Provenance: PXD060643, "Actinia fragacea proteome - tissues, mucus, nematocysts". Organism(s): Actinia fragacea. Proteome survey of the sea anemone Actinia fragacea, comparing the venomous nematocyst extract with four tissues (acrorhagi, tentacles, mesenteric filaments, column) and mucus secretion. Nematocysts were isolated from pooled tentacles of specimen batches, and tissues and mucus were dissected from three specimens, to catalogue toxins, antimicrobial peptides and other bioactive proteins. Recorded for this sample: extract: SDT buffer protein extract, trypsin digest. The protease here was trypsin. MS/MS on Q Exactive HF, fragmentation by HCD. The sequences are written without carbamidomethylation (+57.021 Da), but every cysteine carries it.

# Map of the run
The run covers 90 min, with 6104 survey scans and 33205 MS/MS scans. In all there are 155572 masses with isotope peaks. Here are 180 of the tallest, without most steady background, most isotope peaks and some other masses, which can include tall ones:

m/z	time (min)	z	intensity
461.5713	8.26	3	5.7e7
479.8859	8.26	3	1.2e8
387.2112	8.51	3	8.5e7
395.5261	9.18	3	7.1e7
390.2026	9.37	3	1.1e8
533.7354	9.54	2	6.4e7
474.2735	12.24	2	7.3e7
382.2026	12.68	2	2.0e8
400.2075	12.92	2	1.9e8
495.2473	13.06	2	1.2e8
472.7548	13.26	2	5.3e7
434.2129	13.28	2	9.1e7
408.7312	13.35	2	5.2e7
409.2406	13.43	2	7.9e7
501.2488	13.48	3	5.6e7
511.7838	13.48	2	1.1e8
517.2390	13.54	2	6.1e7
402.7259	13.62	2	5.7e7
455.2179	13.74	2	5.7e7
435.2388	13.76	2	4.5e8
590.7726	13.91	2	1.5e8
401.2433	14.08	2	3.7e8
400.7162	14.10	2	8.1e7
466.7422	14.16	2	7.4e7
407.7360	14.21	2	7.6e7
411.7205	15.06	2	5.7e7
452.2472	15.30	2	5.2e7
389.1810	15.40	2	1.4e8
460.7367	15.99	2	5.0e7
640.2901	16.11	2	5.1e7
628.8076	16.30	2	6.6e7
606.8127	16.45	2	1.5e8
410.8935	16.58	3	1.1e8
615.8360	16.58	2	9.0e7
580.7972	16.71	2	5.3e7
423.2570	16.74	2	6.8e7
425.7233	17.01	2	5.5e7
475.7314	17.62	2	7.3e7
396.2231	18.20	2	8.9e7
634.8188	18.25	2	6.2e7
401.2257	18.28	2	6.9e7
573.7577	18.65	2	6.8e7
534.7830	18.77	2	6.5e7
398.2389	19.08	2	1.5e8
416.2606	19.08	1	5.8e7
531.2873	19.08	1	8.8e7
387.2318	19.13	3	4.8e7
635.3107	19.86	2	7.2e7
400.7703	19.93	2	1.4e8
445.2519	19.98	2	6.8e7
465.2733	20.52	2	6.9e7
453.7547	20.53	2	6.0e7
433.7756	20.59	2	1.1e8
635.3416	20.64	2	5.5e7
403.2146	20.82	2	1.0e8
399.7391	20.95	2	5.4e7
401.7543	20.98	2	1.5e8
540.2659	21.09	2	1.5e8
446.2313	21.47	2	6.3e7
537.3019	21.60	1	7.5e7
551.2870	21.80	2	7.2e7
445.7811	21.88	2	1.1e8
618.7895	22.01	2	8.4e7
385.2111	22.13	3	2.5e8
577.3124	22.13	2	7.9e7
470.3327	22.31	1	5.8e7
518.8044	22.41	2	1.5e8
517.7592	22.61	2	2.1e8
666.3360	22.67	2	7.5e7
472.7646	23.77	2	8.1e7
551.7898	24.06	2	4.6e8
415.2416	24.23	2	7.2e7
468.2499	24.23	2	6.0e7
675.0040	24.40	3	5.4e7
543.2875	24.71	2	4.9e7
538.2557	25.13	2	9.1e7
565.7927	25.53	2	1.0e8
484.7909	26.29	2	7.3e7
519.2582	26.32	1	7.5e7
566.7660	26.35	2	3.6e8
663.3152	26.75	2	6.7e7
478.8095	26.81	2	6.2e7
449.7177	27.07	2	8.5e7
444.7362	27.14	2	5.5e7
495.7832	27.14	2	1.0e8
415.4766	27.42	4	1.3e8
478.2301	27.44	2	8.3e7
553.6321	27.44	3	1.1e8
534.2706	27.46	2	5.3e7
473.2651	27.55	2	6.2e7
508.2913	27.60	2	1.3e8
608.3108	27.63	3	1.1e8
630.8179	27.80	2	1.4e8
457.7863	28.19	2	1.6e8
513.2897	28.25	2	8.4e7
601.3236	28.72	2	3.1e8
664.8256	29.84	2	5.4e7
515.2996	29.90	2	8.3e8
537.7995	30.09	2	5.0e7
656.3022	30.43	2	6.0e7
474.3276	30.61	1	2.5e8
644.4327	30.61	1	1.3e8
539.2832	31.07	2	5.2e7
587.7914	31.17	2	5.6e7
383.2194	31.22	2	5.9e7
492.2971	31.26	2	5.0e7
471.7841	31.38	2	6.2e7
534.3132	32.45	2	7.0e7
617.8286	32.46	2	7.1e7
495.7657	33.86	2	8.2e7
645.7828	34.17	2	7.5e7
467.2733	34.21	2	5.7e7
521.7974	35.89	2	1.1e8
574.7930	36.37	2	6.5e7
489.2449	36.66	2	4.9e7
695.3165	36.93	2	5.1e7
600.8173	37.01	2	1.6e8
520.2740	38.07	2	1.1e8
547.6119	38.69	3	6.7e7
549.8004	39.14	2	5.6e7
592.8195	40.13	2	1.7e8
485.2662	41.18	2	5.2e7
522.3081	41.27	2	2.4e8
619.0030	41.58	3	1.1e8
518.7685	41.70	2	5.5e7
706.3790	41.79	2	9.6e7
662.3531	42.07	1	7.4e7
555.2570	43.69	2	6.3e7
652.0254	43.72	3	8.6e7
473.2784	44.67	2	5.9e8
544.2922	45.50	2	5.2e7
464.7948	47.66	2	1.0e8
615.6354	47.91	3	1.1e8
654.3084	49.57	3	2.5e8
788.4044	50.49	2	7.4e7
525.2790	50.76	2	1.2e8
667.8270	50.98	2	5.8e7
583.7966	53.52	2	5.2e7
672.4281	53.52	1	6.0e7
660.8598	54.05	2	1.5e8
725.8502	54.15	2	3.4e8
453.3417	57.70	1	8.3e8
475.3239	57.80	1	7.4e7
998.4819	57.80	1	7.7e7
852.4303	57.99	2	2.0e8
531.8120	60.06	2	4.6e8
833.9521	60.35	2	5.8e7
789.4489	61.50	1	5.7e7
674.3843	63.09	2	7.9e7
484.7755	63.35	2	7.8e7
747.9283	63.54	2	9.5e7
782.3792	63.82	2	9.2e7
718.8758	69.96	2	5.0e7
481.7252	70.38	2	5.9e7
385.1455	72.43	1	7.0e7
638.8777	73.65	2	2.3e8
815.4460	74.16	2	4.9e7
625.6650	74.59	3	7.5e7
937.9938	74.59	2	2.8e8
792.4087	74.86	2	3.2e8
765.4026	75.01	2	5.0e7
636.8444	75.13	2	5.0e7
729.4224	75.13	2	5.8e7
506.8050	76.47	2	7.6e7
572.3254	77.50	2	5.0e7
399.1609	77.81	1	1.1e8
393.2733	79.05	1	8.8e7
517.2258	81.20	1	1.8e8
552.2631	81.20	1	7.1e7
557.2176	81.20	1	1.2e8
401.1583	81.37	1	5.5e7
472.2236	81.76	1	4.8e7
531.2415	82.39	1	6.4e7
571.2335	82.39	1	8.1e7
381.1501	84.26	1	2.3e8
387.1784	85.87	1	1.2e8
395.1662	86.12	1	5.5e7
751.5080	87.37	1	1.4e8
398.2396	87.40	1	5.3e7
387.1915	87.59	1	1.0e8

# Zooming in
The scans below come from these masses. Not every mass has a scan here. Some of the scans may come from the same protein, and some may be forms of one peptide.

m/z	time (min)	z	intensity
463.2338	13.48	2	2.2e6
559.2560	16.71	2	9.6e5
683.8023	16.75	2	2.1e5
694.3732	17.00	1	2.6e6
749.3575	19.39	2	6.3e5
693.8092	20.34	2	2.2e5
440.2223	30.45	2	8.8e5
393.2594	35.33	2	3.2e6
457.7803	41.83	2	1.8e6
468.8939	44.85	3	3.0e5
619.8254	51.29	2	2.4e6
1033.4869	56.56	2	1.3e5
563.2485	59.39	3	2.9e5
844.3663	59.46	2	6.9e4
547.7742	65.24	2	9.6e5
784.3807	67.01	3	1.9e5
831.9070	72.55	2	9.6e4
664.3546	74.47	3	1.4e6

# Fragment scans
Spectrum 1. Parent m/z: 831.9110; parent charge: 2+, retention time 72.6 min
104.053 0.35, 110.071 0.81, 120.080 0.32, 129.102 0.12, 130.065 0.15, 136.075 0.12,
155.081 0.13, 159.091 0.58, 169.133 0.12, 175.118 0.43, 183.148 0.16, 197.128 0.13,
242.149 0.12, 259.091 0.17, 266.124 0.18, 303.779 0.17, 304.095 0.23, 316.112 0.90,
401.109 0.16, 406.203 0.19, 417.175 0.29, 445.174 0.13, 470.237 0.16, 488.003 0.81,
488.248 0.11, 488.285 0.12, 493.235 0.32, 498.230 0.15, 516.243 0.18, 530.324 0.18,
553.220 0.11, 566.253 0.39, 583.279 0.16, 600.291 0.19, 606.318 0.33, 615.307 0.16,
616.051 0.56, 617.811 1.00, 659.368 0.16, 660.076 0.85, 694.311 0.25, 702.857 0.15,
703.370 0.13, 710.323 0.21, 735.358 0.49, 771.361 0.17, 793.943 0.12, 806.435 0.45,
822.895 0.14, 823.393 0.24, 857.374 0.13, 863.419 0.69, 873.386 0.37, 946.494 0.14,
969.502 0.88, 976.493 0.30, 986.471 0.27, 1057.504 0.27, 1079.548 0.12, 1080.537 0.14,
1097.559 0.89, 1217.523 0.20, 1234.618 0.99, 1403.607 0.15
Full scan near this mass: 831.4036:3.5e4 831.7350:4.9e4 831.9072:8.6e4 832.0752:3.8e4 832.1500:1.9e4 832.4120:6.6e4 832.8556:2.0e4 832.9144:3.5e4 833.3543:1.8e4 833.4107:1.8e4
Candidates, best first:
#1 [Acetyl]-SEGIHQYFEEILR: 99%
Ions assigned: 110.071 immonium H, 120.080 immonium F, 136.075 immonium Y, 175.118 y1, 259.091 b2, 266.124 internal HQ, 316.112 b3, 530.324 y4, 566.253 b5, 617.811 y9^2, 659.368 y5, 694.311 b6, 702.857 y11^2, 806.435 y6, 822.895 parent-H2O^2, 823.393 parent-NH3^2, 857.374 b7, 969.502 y7, 1079.548 y8-H2O, 1080.537 y8-NH3, 1097.559 y8, 1234.618 y9

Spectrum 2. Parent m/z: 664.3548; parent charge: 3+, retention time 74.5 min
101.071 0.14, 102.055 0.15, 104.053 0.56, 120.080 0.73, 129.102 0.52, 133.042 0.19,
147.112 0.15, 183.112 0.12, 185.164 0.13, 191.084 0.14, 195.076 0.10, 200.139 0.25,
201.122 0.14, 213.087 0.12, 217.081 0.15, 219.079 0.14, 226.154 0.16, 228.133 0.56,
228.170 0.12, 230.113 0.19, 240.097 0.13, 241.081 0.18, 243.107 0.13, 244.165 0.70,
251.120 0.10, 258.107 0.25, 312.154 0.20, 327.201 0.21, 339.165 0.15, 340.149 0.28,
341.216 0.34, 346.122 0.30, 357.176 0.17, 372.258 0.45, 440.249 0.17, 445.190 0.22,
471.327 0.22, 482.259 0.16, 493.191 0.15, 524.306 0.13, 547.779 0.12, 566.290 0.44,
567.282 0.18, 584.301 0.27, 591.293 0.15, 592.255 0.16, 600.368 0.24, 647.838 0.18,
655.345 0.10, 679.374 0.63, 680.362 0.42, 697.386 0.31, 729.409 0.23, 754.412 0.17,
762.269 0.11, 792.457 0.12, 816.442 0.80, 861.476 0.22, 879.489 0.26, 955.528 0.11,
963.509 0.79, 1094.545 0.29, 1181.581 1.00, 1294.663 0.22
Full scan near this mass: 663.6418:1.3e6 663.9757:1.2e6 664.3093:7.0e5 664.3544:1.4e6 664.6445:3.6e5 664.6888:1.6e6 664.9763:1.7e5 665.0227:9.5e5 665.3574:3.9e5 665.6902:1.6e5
Candidates, best first:
#1 QEVLNLLSMFSEEVKPK: 99%
Ions assigned: 101.071 a1, 102.055 immonium E, 104.053 immonium M, 120.080 immonium F, 129.102 y1-H2O, 147.112 y1, 183.112 internal LS-H2O, 191.084 internal SM-CO, 200.139 internal LN-CO, 201.122 internal LS, 217.081 internal SE, 219.079 internal SM, 226.154 y2-H2O, 228.133 internal LN, 228.170 internal VK, 230.113 a2, 240.097 b2-H2O, 241.081 b2-NH3, 244.165 y2, 258.107 b2, 327.201 internal VLN, 339.165 b3-H2O, 340.149 b3-NH3, 341.216 internal LNL, 346.122 internal SEE, 357.176 b3, 372.258 y3, 445.190 internal SEEV, 471.327 y4, 482.259 y8^2, 493.191 internal FSEE, 547.779 y9^2, 566.290 b5-H2O, 584.301 b5, 591.293 y10^2, 600.368 y5, 647.838 y11^2, 679.374 b6-H2O, 680.362 b6-NH3, 697.386 b6, 729.409 y6, 792.457 b7-H2O, 816.442 y7, 879.489 b8-H2O, 963.509 y8, 1094.545 y9, 1181.581 y10, 1294.663 y11

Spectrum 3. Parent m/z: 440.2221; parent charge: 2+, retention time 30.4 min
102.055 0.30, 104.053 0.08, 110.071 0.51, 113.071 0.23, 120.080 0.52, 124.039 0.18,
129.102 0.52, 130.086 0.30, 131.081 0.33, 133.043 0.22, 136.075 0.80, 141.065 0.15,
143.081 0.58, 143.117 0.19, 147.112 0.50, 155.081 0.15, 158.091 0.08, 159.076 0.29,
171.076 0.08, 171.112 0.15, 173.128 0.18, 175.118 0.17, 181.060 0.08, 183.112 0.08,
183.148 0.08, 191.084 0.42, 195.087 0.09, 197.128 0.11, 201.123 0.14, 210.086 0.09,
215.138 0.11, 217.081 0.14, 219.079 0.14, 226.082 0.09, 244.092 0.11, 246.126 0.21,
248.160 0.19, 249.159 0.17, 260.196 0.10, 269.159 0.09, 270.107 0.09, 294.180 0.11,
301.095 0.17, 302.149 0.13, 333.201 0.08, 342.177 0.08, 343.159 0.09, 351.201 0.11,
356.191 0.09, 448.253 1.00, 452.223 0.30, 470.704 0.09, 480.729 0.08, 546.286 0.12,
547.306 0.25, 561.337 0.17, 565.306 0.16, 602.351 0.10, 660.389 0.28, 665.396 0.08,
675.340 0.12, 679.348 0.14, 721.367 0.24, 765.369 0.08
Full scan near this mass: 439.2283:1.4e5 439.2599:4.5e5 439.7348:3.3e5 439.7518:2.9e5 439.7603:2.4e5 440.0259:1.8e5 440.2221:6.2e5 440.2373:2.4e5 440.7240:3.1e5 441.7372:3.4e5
Candidates, best first:
#1 GTCLPGFK: 99%
Ions assigned: 120.080 immonium F, 129.102 y1-H2O, 130.086 y1-NH3, 131.081 a2, 133.043 immonium C(cam), 141.065 b2-H2O, 147.112 y1, 159.076 b2, 294.180 y2, 301.095 b3-H2O, 302.149 internal PGF, 351.201 y3, 448.253 y4, 561.337 y5, 721.367 y6

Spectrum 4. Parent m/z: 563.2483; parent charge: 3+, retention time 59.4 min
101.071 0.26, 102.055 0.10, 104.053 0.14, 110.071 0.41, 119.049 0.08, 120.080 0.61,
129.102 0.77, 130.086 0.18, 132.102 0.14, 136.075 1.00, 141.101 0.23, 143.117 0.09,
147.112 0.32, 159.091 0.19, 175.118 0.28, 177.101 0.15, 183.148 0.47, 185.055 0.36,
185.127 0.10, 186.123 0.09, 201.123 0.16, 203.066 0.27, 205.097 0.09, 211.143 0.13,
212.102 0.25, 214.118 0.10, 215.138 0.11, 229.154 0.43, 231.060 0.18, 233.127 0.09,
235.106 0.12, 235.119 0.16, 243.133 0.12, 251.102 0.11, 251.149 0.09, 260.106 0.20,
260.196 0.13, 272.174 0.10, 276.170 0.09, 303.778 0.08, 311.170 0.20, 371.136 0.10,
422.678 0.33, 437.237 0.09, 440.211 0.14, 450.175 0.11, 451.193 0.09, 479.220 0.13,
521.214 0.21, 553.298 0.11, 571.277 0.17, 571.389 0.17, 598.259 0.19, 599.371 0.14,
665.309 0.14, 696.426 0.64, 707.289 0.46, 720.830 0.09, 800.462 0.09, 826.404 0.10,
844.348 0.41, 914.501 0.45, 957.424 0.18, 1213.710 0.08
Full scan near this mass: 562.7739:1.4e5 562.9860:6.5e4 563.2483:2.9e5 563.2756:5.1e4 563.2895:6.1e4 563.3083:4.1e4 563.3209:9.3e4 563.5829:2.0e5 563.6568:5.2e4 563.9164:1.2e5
Candidates, best first:
#1 DDQGMALLHWACDR: 99%
Ions assigned: 101.071 immonium Q, 104.053 immonium M, 110.071 immonium H, 159.091 immonium W, 175.118 y1, 203.066 a2, 231.060 b2, 260.106 internal GMA, 422.678 y6^2, 450.175 y3, 479.220 y7^2, 521.214 y4, 571.277 y9^2, 665.309 y11^2, 707.289 y5, 720.830 y12-NH3^2, 844.348 y6, 957.424 y7

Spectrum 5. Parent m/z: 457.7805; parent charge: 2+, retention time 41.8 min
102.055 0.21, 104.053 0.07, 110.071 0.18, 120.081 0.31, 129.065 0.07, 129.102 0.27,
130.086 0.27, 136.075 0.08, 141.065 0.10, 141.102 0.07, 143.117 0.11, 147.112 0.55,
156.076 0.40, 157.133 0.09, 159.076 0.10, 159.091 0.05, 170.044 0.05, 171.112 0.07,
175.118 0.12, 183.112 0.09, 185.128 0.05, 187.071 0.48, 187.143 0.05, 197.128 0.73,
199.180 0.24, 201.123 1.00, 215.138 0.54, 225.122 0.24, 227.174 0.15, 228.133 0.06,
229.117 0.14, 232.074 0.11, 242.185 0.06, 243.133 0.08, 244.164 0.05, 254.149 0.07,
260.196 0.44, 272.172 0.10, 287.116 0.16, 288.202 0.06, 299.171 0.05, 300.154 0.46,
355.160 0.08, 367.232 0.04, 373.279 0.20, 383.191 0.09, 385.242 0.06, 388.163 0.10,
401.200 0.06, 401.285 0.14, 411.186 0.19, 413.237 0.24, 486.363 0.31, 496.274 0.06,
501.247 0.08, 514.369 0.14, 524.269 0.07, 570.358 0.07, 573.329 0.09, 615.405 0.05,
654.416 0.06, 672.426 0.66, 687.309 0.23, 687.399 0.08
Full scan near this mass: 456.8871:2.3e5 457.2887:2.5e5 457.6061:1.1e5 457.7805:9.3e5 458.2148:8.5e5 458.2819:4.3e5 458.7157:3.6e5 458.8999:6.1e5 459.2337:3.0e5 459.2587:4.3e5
Candidates, best first:
#1 ELGEIIIK: 99%
Ions assigned: 102.055 a1, 129.102 y1-H2O, 130.086 y1-NH3, 147.112 y1, 215.138 a2, 225.122 b2-H2O, 242.185 y2-H2O, 243.133 b2, 260.196 y2, 300.154 b3, 373.279 y3, 411.186 b4-H2O, 413.237 internal LGEI, 486.363 y4, 524.269 b5-H2O, 615.405 y5, 654.416 y6-H2O, 672.426 y6

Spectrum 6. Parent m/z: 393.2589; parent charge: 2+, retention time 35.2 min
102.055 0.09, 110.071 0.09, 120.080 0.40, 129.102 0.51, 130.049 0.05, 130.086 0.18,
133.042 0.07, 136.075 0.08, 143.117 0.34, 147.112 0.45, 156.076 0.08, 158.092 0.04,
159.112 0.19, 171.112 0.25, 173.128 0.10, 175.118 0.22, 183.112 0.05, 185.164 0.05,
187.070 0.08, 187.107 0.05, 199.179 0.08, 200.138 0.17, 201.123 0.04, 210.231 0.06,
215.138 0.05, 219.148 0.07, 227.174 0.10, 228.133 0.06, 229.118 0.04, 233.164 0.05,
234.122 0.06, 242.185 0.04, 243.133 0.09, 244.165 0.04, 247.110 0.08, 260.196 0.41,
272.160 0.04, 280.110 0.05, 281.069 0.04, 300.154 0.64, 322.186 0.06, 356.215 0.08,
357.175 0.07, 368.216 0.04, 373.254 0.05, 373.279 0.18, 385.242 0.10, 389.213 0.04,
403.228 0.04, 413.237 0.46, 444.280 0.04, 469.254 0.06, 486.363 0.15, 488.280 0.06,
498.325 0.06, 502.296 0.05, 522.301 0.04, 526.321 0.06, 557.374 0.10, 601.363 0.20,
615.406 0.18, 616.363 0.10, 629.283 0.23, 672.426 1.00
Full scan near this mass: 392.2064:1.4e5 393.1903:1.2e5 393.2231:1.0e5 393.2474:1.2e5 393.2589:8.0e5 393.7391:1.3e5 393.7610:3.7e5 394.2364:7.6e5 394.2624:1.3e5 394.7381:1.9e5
Against scan 5, this peptide measures about 129.04 Da lighter. The peaks in common include that scan's y1, y2, y3, y4, y5 and y6. Moved by the same mass: that scan's b3 to 171.112 (b2 here).
Candidates, best first:
#1 LGEIIIK: 90%
Ions assigned: 102.055 immonium E, 129.102 y1-H2O, 130.086 y1-NH3, 143.117 a2, 147.112 y1, 171.112 b2, 187.070 internal GE, 199.179 internal II-CO, 215.138 internal EI-CO, 227.174 internal II, 242.185 y2-H2O, 243.133 internal EI, 260.196 y2, 272.160 a3, 300.154 b3, 356.215 internal EII, 373.279 y3, 385.242 a4, 413.237 b4, 486.363 y4, 498.325 a5, 526.321 b5, 615.406 y5, 672.426 y6

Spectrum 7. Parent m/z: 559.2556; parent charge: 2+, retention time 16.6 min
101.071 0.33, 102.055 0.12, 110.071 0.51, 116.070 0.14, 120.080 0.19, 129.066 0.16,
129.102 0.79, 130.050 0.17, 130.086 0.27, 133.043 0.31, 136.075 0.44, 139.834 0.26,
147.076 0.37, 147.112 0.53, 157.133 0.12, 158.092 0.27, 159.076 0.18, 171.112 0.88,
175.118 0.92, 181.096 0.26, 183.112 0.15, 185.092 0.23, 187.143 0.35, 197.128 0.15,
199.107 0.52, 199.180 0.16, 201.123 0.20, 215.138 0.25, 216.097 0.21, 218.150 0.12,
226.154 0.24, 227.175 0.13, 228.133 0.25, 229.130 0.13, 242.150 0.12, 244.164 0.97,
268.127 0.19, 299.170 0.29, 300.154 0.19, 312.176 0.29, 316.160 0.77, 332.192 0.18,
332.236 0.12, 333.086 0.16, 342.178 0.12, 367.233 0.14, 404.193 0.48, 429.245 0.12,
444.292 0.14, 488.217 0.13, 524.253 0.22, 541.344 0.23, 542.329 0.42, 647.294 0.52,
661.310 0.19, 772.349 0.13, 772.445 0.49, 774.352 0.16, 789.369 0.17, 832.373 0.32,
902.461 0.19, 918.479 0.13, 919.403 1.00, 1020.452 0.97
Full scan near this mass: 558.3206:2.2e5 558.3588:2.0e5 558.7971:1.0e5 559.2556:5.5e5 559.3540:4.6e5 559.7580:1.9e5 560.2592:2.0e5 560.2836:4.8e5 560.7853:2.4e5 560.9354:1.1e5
Candidates, best first:
#1 PTSGQGWCPK: 99%
Ions assigned: 101.071 immonium Q, 129.102 y1-H2O, 130.086 y1-NH3, 133.043 immonium C(cam), 147.112 y1, 171.112 a2, 181.096 b2-H2O, 199.107 b2, 226.154 y2-H2O, 244.164 y2, 268.127 b3-H2O, 404.193 y3, 647.294 y5, 832.373 y7, 919.403 y8, 1020.452 y9

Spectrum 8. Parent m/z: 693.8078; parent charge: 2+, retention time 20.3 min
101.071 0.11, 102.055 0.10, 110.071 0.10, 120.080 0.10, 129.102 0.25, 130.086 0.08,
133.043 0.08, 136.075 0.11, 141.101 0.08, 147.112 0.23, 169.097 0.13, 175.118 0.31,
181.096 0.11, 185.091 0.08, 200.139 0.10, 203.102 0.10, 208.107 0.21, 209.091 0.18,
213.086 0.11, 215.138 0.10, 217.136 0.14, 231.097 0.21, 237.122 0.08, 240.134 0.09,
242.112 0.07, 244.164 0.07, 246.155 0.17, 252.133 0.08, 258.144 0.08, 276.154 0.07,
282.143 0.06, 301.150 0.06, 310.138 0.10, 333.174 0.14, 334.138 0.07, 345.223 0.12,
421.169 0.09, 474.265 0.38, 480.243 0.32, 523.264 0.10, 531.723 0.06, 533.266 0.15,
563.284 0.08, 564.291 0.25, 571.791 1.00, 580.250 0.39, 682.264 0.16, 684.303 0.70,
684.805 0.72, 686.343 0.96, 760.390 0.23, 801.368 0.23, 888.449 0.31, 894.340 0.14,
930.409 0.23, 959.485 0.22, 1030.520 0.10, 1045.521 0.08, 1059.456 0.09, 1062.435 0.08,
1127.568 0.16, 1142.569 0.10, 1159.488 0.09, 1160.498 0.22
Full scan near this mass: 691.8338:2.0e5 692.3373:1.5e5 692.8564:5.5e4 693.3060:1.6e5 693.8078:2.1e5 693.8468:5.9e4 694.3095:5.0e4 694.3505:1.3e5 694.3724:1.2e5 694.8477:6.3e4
Candidates, best first:
#1 QPTEEDPDEGIR isolated at M+1: 90%
Ions assigned: 101.071 a1, 102.055 immonium E, 175.118 y1, 185.091 internal DP-CO, 203.102 internal TE-CO, 208.107 b2-H2O, 209.091 b2-NH3, 213.086 internal DP, 231.097 internal TE, 310.138 b3-NH3, 345.223 y3, 474.265 y4, 682.264 b6-H2O, 684.303 parent-H2O^2, 684.805 parent-H2O^2 13C, 686.343 y6, 801.368 y7, 894.340 b8-H2O, 930.409 y8, 1059.456 y9, 1160.498 y10

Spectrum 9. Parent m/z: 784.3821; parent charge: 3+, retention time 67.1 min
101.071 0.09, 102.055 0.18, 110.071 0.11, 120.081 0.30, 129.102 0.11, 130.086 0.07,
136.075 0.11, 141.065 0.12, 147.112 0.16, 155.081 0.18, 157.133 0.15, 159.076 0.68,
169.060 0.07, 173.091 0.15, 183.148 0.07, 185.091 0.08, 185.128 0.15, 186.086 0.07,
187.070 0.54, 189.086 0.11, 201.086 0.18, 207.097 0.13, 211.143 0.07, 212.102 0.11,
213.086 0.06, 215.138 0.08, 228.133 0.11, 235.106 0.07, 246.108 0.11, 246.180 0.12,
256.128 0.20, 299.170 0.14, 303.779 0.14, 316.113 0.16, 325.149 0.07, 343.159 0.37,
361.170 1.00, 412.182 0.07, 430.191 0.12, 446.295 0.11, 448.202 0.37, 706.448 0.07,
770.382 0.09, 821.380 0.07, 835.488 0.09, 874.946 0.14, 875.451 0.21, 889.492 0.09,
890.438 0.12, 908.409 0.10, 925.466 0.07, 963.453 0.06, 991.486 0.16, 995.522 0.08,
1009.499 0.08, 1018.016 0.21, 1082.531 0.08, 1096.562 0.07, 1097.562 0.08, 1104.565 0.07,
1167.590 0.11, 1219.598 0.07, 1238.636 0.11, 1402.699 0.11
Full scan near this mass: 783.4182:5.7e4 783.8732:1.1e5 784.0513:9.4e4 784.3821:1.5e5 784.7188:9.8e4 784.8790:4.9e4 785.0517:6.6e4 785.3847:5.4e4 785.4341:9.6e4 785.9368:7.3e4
Candidates, best first:
#1 DAEGQTPLHYAATCEFLSIVK isolated at M+1: 99%
Ions assigned: 101.071 immonium Q, 102.055 immonium E, 110.071 immonium H, 120.081 immonium F, 129.102 y1-H2O, 130.086 y1-NH3, 136.075 immonium Y, 147.112 y1, 159.076 a2, 169.060 b2-H2O, 187.070 b2, 215.138 y4-NH3^2, 246.180 y2, 316.113 b3, 446.295 y4, 706.448 y6, 835.488 y7, 874.946 y15^2, 875.451 y15^2 13C, 925.466 y16^2, 995.522 y8, 1009.499 y18-NH3^2, 1018.016 y18^2, 1082.531 y19^2, 1096.562 y9, 1097.562 y9 13C, 1167.590 y10, 1238.636 y11

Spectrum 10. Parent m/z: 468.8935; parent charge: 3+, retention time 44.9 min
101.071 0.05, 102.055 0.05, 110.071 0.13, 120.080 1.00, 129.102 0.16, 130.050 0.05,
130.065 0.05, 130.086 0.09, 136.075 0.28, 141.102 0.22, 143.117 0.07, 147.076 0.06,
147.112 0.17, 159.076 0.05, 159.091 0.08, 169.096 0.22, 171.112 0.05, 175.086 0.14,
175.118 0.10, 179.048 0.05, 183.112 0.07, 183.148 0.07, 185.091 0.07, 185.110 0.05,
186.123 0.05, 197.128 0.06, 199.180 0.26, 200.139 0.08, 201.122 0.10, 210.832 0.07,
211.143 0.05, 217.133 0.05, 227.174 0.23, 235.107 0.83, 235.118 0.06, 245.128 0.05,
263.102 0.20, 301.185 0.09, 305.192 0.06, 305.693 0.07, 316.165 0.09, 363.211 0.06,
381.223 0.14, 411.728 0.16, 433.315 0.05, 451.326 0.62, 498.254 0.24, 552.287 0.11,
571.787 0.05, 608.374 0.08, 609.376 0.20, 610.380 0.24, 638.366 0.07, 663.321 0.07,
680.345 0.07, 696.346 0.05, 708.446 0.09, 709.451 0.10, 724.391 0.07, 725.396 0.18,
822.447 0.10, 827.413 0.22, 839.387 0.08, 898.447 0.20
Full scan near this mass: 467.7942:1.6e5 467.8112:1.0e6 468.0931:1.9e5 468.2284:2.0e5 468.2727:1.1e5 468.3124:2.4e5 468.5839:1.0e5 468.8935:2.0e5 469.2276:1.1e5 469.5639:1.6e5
Candidates, best first:
#1 DFFPAFQGNPHK: 99%
Ions assigned: 101.071 immonium Q, 110.071 immonium H, 120.080 immonium F, 129.102 y1-H2O, 130.086 y1-NH3, 147.112 y1, 235.107 a2, 263.102 b2, 316.165 internal FPA, 363.211 y3-H2O, 381.223 y3, 498.254 y9^2, 552.287 y5, 571.787 y10^2, 663.321 y6-NH3, 680.345 y6, 827.413 y7, 898.447 y8

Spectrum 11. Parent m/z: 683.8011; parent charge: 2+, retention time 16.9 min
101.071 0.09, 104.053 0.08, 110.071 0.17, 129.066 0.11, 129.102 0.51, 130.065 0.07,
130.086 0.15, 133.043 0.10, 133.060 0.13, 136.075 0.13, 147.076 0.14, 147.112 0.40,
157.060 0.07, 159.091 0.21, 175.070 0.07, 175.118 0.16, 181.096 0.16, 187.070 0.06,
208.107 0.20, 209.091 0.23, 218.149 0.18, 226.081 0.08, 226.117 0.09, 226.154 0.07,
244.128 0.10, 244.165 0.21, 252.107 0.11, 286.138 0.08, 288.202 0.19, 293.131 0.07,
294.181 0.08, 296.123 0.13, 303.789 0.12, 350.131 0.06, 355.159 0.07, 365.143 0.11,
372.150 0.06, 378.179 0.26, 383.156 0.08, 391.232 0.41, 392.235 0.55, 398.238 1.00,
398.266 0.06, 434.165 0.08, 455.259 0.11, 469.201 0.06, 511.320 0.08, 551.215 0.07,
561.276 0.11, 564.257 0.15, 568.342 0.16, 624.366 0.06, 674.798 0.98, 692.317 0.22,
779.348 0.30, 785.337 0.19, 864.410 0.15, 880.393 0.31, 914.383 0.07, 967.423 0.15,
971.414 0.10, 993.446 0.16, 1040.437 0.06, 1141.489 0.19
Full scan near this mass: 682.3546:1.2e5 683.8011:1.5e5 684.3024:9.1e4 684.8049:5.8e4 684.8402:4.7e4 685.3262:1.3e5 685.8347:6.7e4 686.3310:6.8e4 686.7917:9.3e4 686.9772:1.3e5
Candidates, best first:
#1 QPSSSTSGAWCAK: 99%
Ions assigned: 101.071 a1, 129.066 internal GA, 129.102 y1-H2O, 130.086 y1-NH3, 133.043 immonium C(cam), 147.076 internal SS-CO, 147.112 y1, 157.060 internal SS-H2O, 159.091 immonium W, 175.070 internal SS, 208.107 b2-H2O, 209.091 b2-NH3, 218.149 y2, 226.117 b2, 296.123 b3-NH3, 378.179 y3, 383.156 b4-NH3, 469.201 b5-H2O, 564.257 y4, 674.798 parent-H2O^2, 692.317 y6, 779.348 y7, 785.337 b9-H2O, 880.393 y8, 967.423 y9, 971.414 b10-H2O, 1141.489 y11

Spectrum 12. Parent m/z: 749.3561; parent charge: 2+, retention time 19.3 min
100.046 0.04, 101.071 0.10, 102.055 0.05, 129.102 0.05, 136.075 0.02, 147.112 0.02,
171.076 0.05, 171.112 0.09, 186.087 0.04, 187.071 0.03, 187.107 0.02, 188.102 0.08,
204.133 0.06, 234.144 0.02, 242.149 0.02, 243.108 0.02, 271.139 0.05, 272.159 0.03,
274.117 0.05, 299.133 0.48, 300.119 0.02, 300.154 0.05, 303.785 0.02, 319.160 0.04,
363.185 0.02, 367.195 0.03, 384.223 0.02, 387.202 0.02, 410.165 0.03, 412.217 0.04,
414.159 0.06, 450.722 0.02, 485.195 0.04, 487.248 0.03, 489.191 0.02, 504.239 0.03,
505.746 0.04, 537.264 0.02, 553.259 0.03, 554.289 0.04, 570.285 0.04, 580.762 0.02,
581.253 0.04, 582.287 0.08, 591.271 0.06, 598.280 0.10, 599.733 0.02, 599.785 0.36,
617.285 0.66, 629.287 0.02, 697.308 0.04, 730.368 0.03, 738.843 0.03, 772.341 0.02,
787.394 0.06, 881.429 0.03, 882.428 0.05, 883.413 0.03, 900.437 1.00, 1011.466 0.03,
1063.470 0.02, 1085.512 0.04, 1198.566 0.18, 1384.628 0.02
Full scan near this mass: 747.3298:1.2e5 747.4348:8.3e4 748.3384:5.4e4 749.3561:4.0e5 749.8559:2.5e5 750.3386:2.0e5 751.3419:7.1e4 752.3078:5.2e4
Candidates, best first:
#1 IGEP[Oxidation]GQP[Oxidation]GLP[Oxidation]GQDGK: 90%
Ions assigned: 101.071 immonium Q, 102.055 immonium E, 129.102 y1-H2O, 147.112 y1, 171.076 internal P[Oxidation]G, 171.112 b2, 186.087 internal GQ, 187.071 internal GE, 187.107 y2-NH3, 204.133 y2, 272.159 a3, 299.133 internal P[Oxidation]GQ, 300.119 internal GEP[Oxidation], 300.154 b3, 319.160 y3, 412.217 internal QP[Oxidation]GL, 414.159 internal P[Oxidation]GQD, 450.722 y9^2, 504.239 y5, 505.746 y10-H2O^2, 570.285 a6, 581.253 b6-NH3, 582.287 internal P[Oxidation]GQP[Oxidation]GL, 591.271 y12-NH3^2, 598.280 b6, 599.785 y12^2, 617.285 y6, 730.368 y7, 787.394 y8, 881.429 b9, 882.428 y9-H2O, 883.413 y9-NH3, 900.437 y9, 1011.466 y10-NH3, 1085.512 y11, 1198.566 y12, 1384.628 y14

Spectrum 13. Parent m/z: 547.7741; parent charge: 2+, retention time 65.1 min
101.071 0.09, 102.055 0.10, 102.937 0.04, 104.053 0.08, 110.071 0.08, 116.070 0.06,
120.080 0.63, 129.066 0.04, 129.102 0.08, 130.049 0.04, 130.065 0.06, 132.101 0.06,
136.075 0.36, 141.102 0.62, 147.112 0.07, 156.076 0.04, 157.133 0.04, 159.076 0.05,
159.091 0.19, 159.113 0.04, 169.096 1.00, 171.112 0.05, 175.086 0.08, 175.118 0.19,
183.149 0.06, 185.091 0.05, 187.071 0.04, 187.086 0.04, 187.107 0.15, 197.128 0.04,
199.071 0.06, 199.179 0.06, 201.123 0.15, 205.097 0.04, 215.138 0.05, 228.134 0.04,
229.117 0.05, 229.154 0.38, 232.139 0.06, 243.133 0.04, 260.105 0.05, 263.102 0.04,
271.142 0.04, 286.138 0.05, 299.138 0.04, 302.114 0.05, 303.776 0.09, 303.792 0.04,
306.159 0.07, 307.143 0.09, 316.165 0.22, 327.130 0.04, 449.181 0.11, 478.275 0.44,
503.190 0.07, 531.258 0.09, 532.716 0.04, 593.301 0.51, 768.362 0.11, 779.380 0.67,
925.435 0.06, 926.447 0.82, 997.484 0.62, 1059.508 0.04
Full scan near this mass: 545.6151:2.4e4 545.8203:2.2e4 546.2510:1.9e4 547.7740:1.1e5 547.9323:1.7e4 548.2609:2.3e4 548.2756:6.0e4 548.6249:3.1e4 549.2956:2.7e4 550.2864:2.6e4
Candidates, best first:
#1 PAFWDFVGR: 99%
Ions assigned: 120.080 immonium F, 141.102 a2, 159.091 immonium W, 169.096 b2, 175.118 y1, 232.139 y2, 263.102 internal DF, 302.114 internal WD, 316.165 b3, 449.181 internal FWD, 478.275 y4, 593.301 y5, 779.380 y6, 926.447 y7, 997.484 y8

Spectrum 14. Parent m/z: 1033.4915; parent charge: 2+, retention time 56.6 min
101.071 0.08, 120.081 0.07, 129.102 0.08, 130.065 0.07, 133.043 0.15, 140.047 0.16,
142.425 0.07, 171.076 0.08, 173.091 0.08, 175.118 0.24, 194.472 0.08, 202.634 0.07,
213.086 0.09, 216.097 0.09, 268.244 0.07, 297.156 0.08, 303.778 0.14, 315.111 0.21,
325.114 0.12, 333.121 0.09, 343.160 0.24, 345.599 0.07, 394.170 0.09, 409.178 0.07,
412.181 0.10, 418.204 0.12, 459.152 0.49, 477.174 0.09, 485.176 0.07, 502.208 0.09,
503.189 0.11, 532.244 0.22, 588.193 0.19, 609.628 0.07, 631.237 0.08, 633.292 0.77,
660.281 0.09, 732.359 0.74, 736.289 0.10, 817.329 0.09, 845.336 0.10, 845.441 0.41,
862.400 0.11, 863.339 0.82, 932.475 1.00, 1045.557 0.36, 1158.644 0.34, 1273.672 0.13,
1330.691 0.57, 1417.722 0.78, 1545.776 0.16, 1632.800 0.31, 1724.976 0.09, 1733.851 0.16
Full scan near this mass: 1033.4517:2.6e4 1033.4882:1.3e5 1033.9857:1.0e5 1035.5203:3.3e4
Candidates, best first:
#1 ATCTSQSGDLLSIVTNNER: 99%
Ions assigned: 101.071 immonium Q, 133.043 immonium C(cam), 173.091 b2, 175.118 y1, 216.097 internal SQ, 315.111 b3-H2O, 333.121 b3, 418.204 y3, 477.174 internal CTSQ, 503.189 b5-H2O, 532.244 y4, 633.292 y5, 732.359 y6, 736.289 b7, 845.441 y7, 932.475 y8, 1045.557 y9, 1158.644 y10, 1273.672 y11, 1330.691 y12, 1417.722 y13, 1545.776 y14, 1632.800 y15, 1733.851 y16

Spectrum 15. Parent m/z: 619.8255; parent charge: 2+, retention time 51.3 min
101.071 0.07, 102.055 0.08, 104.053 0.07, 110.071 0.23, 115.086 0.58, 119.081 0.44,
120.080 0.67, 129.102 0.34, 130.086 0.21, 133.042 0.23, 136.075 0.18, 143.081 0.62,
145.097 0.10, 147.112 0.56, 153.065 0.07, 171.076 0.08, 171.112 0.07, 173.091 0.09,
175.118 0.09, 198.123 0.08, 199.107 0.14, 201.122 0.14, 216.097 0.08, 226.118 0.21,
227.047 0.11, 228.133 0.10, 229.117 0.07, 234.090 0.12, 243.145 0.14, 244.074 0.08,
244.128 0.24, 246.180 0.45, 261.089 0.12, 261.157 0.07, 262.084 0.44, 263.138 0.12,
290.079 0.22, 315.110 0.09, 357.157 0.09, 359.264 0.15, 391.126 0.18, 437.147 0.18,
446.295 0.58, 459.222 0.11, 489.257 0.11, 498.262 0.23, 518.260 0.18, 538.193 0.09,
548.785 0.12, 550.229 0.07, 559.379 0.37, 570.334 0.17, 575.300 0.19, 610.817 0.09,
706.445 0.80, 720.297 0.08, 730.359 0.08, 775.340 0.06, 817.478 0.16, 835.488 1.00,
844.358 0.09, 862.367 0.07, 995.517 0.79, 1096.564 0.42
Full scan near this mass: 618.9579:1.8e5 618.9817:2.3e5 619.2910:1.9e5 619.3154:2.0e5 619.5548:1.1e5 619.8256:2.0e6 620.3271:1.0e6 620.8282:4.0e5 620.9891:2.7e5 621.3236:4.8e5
Candidates, best first:
#1 AATCEFLSIVK: 99%
Ions assigned: 102.055 immonium E, 115.086 a2, 120.080 immonium F, 129.102 y1-H2O, 130.086 y1-NH3, 133.042 immonium C(cam), 143.081 b2, 145.097 internal AT-CO, 147.112 y1, 173.091 internal AT, 201.122 internal LS, 226.118 b3-H2O, 234.090 internal TC-CO, 244.074 internal TC-H2O, 244.128 b3, 246.180 y2, 261.157 internal FL, 262.084 internal TC, 290.079 internal CE, 359.264 y3, 391.126 internal TCE, 437.147 internal CEF, 446.295 y4, 489.257 y8-H2O^2, 498.262 y8^2, 538.193 internal TCEF, 548.785 y9^2, 550.229 internal CEFL, 559.379 y5, 575.300 y10-H2O^2, 610.817 parent-H2O^2, 706.445 y6, 775.340 b7-H2O, 817.478 y7-H2O, 835.488 y7, 862.367 b8-H2O, 995.517 y8, 1096.564 y9

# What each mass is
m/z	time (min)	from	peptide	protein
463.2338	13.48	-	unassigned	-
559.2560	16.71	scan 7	PTSGQGWCPK	Uncharacterized protein LOC116296722 (A0A6P8HZ03)
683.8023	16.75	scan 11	QPSSSTSGAWCAK	Uncharacterized protein LOC116296722 (A0A6P8HZ03)
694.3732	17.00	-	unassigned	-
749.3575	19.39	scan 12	IGEP[Oxidation]GQP[Oxidation]GLP[Oxidation]GQDGK	Collagen alpha-5(IV) chain-like (A0A6P8IPW2)
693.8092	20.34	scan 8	QPTEEDPDEGIR isolated at M+1	EF-hand calcium-binding domain-containing protein 1-like (A0A6P8I007)
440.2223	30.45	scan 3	GTCLPGFK	Uncharacterized protein LOC116296722 (A0A6P8HZ03)
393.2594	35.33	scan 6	LGEIIIK	EF-hand calcium-binding domain-containing protein 1-like (A0A6P8I007)
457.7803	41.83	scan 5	ELGEIIIK	EF-hand calcium-binding domain-containing protein 1-like (A0A6P8I007)
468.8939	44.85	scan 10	DFFPAFQGNPHK	Guanine nucleotide-binding protein subunit alpha-12-like (A0A6P8I5V9)
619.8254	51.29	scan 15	AATCEFLSIVK	Acyl-CoA-binding domain-containing protein 6 (A0A6P8I758)
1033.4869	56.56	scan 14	ATCTSQSGDLLSIVTNNER	Uncharacterized protein LOC116296722 (A0A6P8HZ03)
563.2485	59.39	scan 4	DDQGMALLHWACDR	Acyl-CoA-binding domain-containing protein 6 (A0A6P8I758)
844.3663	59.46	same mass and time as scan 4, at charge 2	DDQGMALLHWACDR	Acyl-CoA-binding domain-containing protein 6 (A0A6P8I758)
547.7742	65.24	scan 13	PAFWDFVGR	Acyl-CoA-binding domain-containing protein 6 (A0A6P8I758)
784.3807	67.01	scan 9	DAEGQTPLHYAATCEFLSIVK isolated at M+1	Acyl-CoA-binding domain-containing protein 6 (A0A6P8I758)
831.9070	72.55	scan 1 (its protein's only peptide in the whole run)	[Acetyl]-SEGIHQYFEEILR	Ragulator complex protein LAMTOR3-A-like (A0A6P8ICH2) (rests on one peptide)
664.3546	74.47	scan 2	QEVLNLLSMFSEEVKPK	EF-hand calcium-binding domain-containing protein 1-like (A0A6P8I007)

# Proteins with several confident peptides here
- Scans 2, 5, 6 and 8: 4 peptides of EF-hand calcium-binding domain-containing protein 1-like (LOC116296882, A0A6P8I007, Actinia tenebrosa). These scans cover residues 26-42 and 133-152 of its 219 residues.
- Scans 3, 7, 11 and 14: 4 peptides of Uncharacterized protein LOC116296722 (LOC116296722, A0A6P8HZ03, Actinia tenebrosa). These scans cover residues 486-498, 639-657, 1967-1974 and 2282-2291 of its 2756 residues.
- Scans 4, 9, 13 and 15: 4 peptides of Acyl-CoA-binding domain-containing protein 6 (LOC116296912, A0A6P8I758, Actinia tenebrosa). These scans cover residues 57-65, 170-183 and 203-223 of its 259 residues.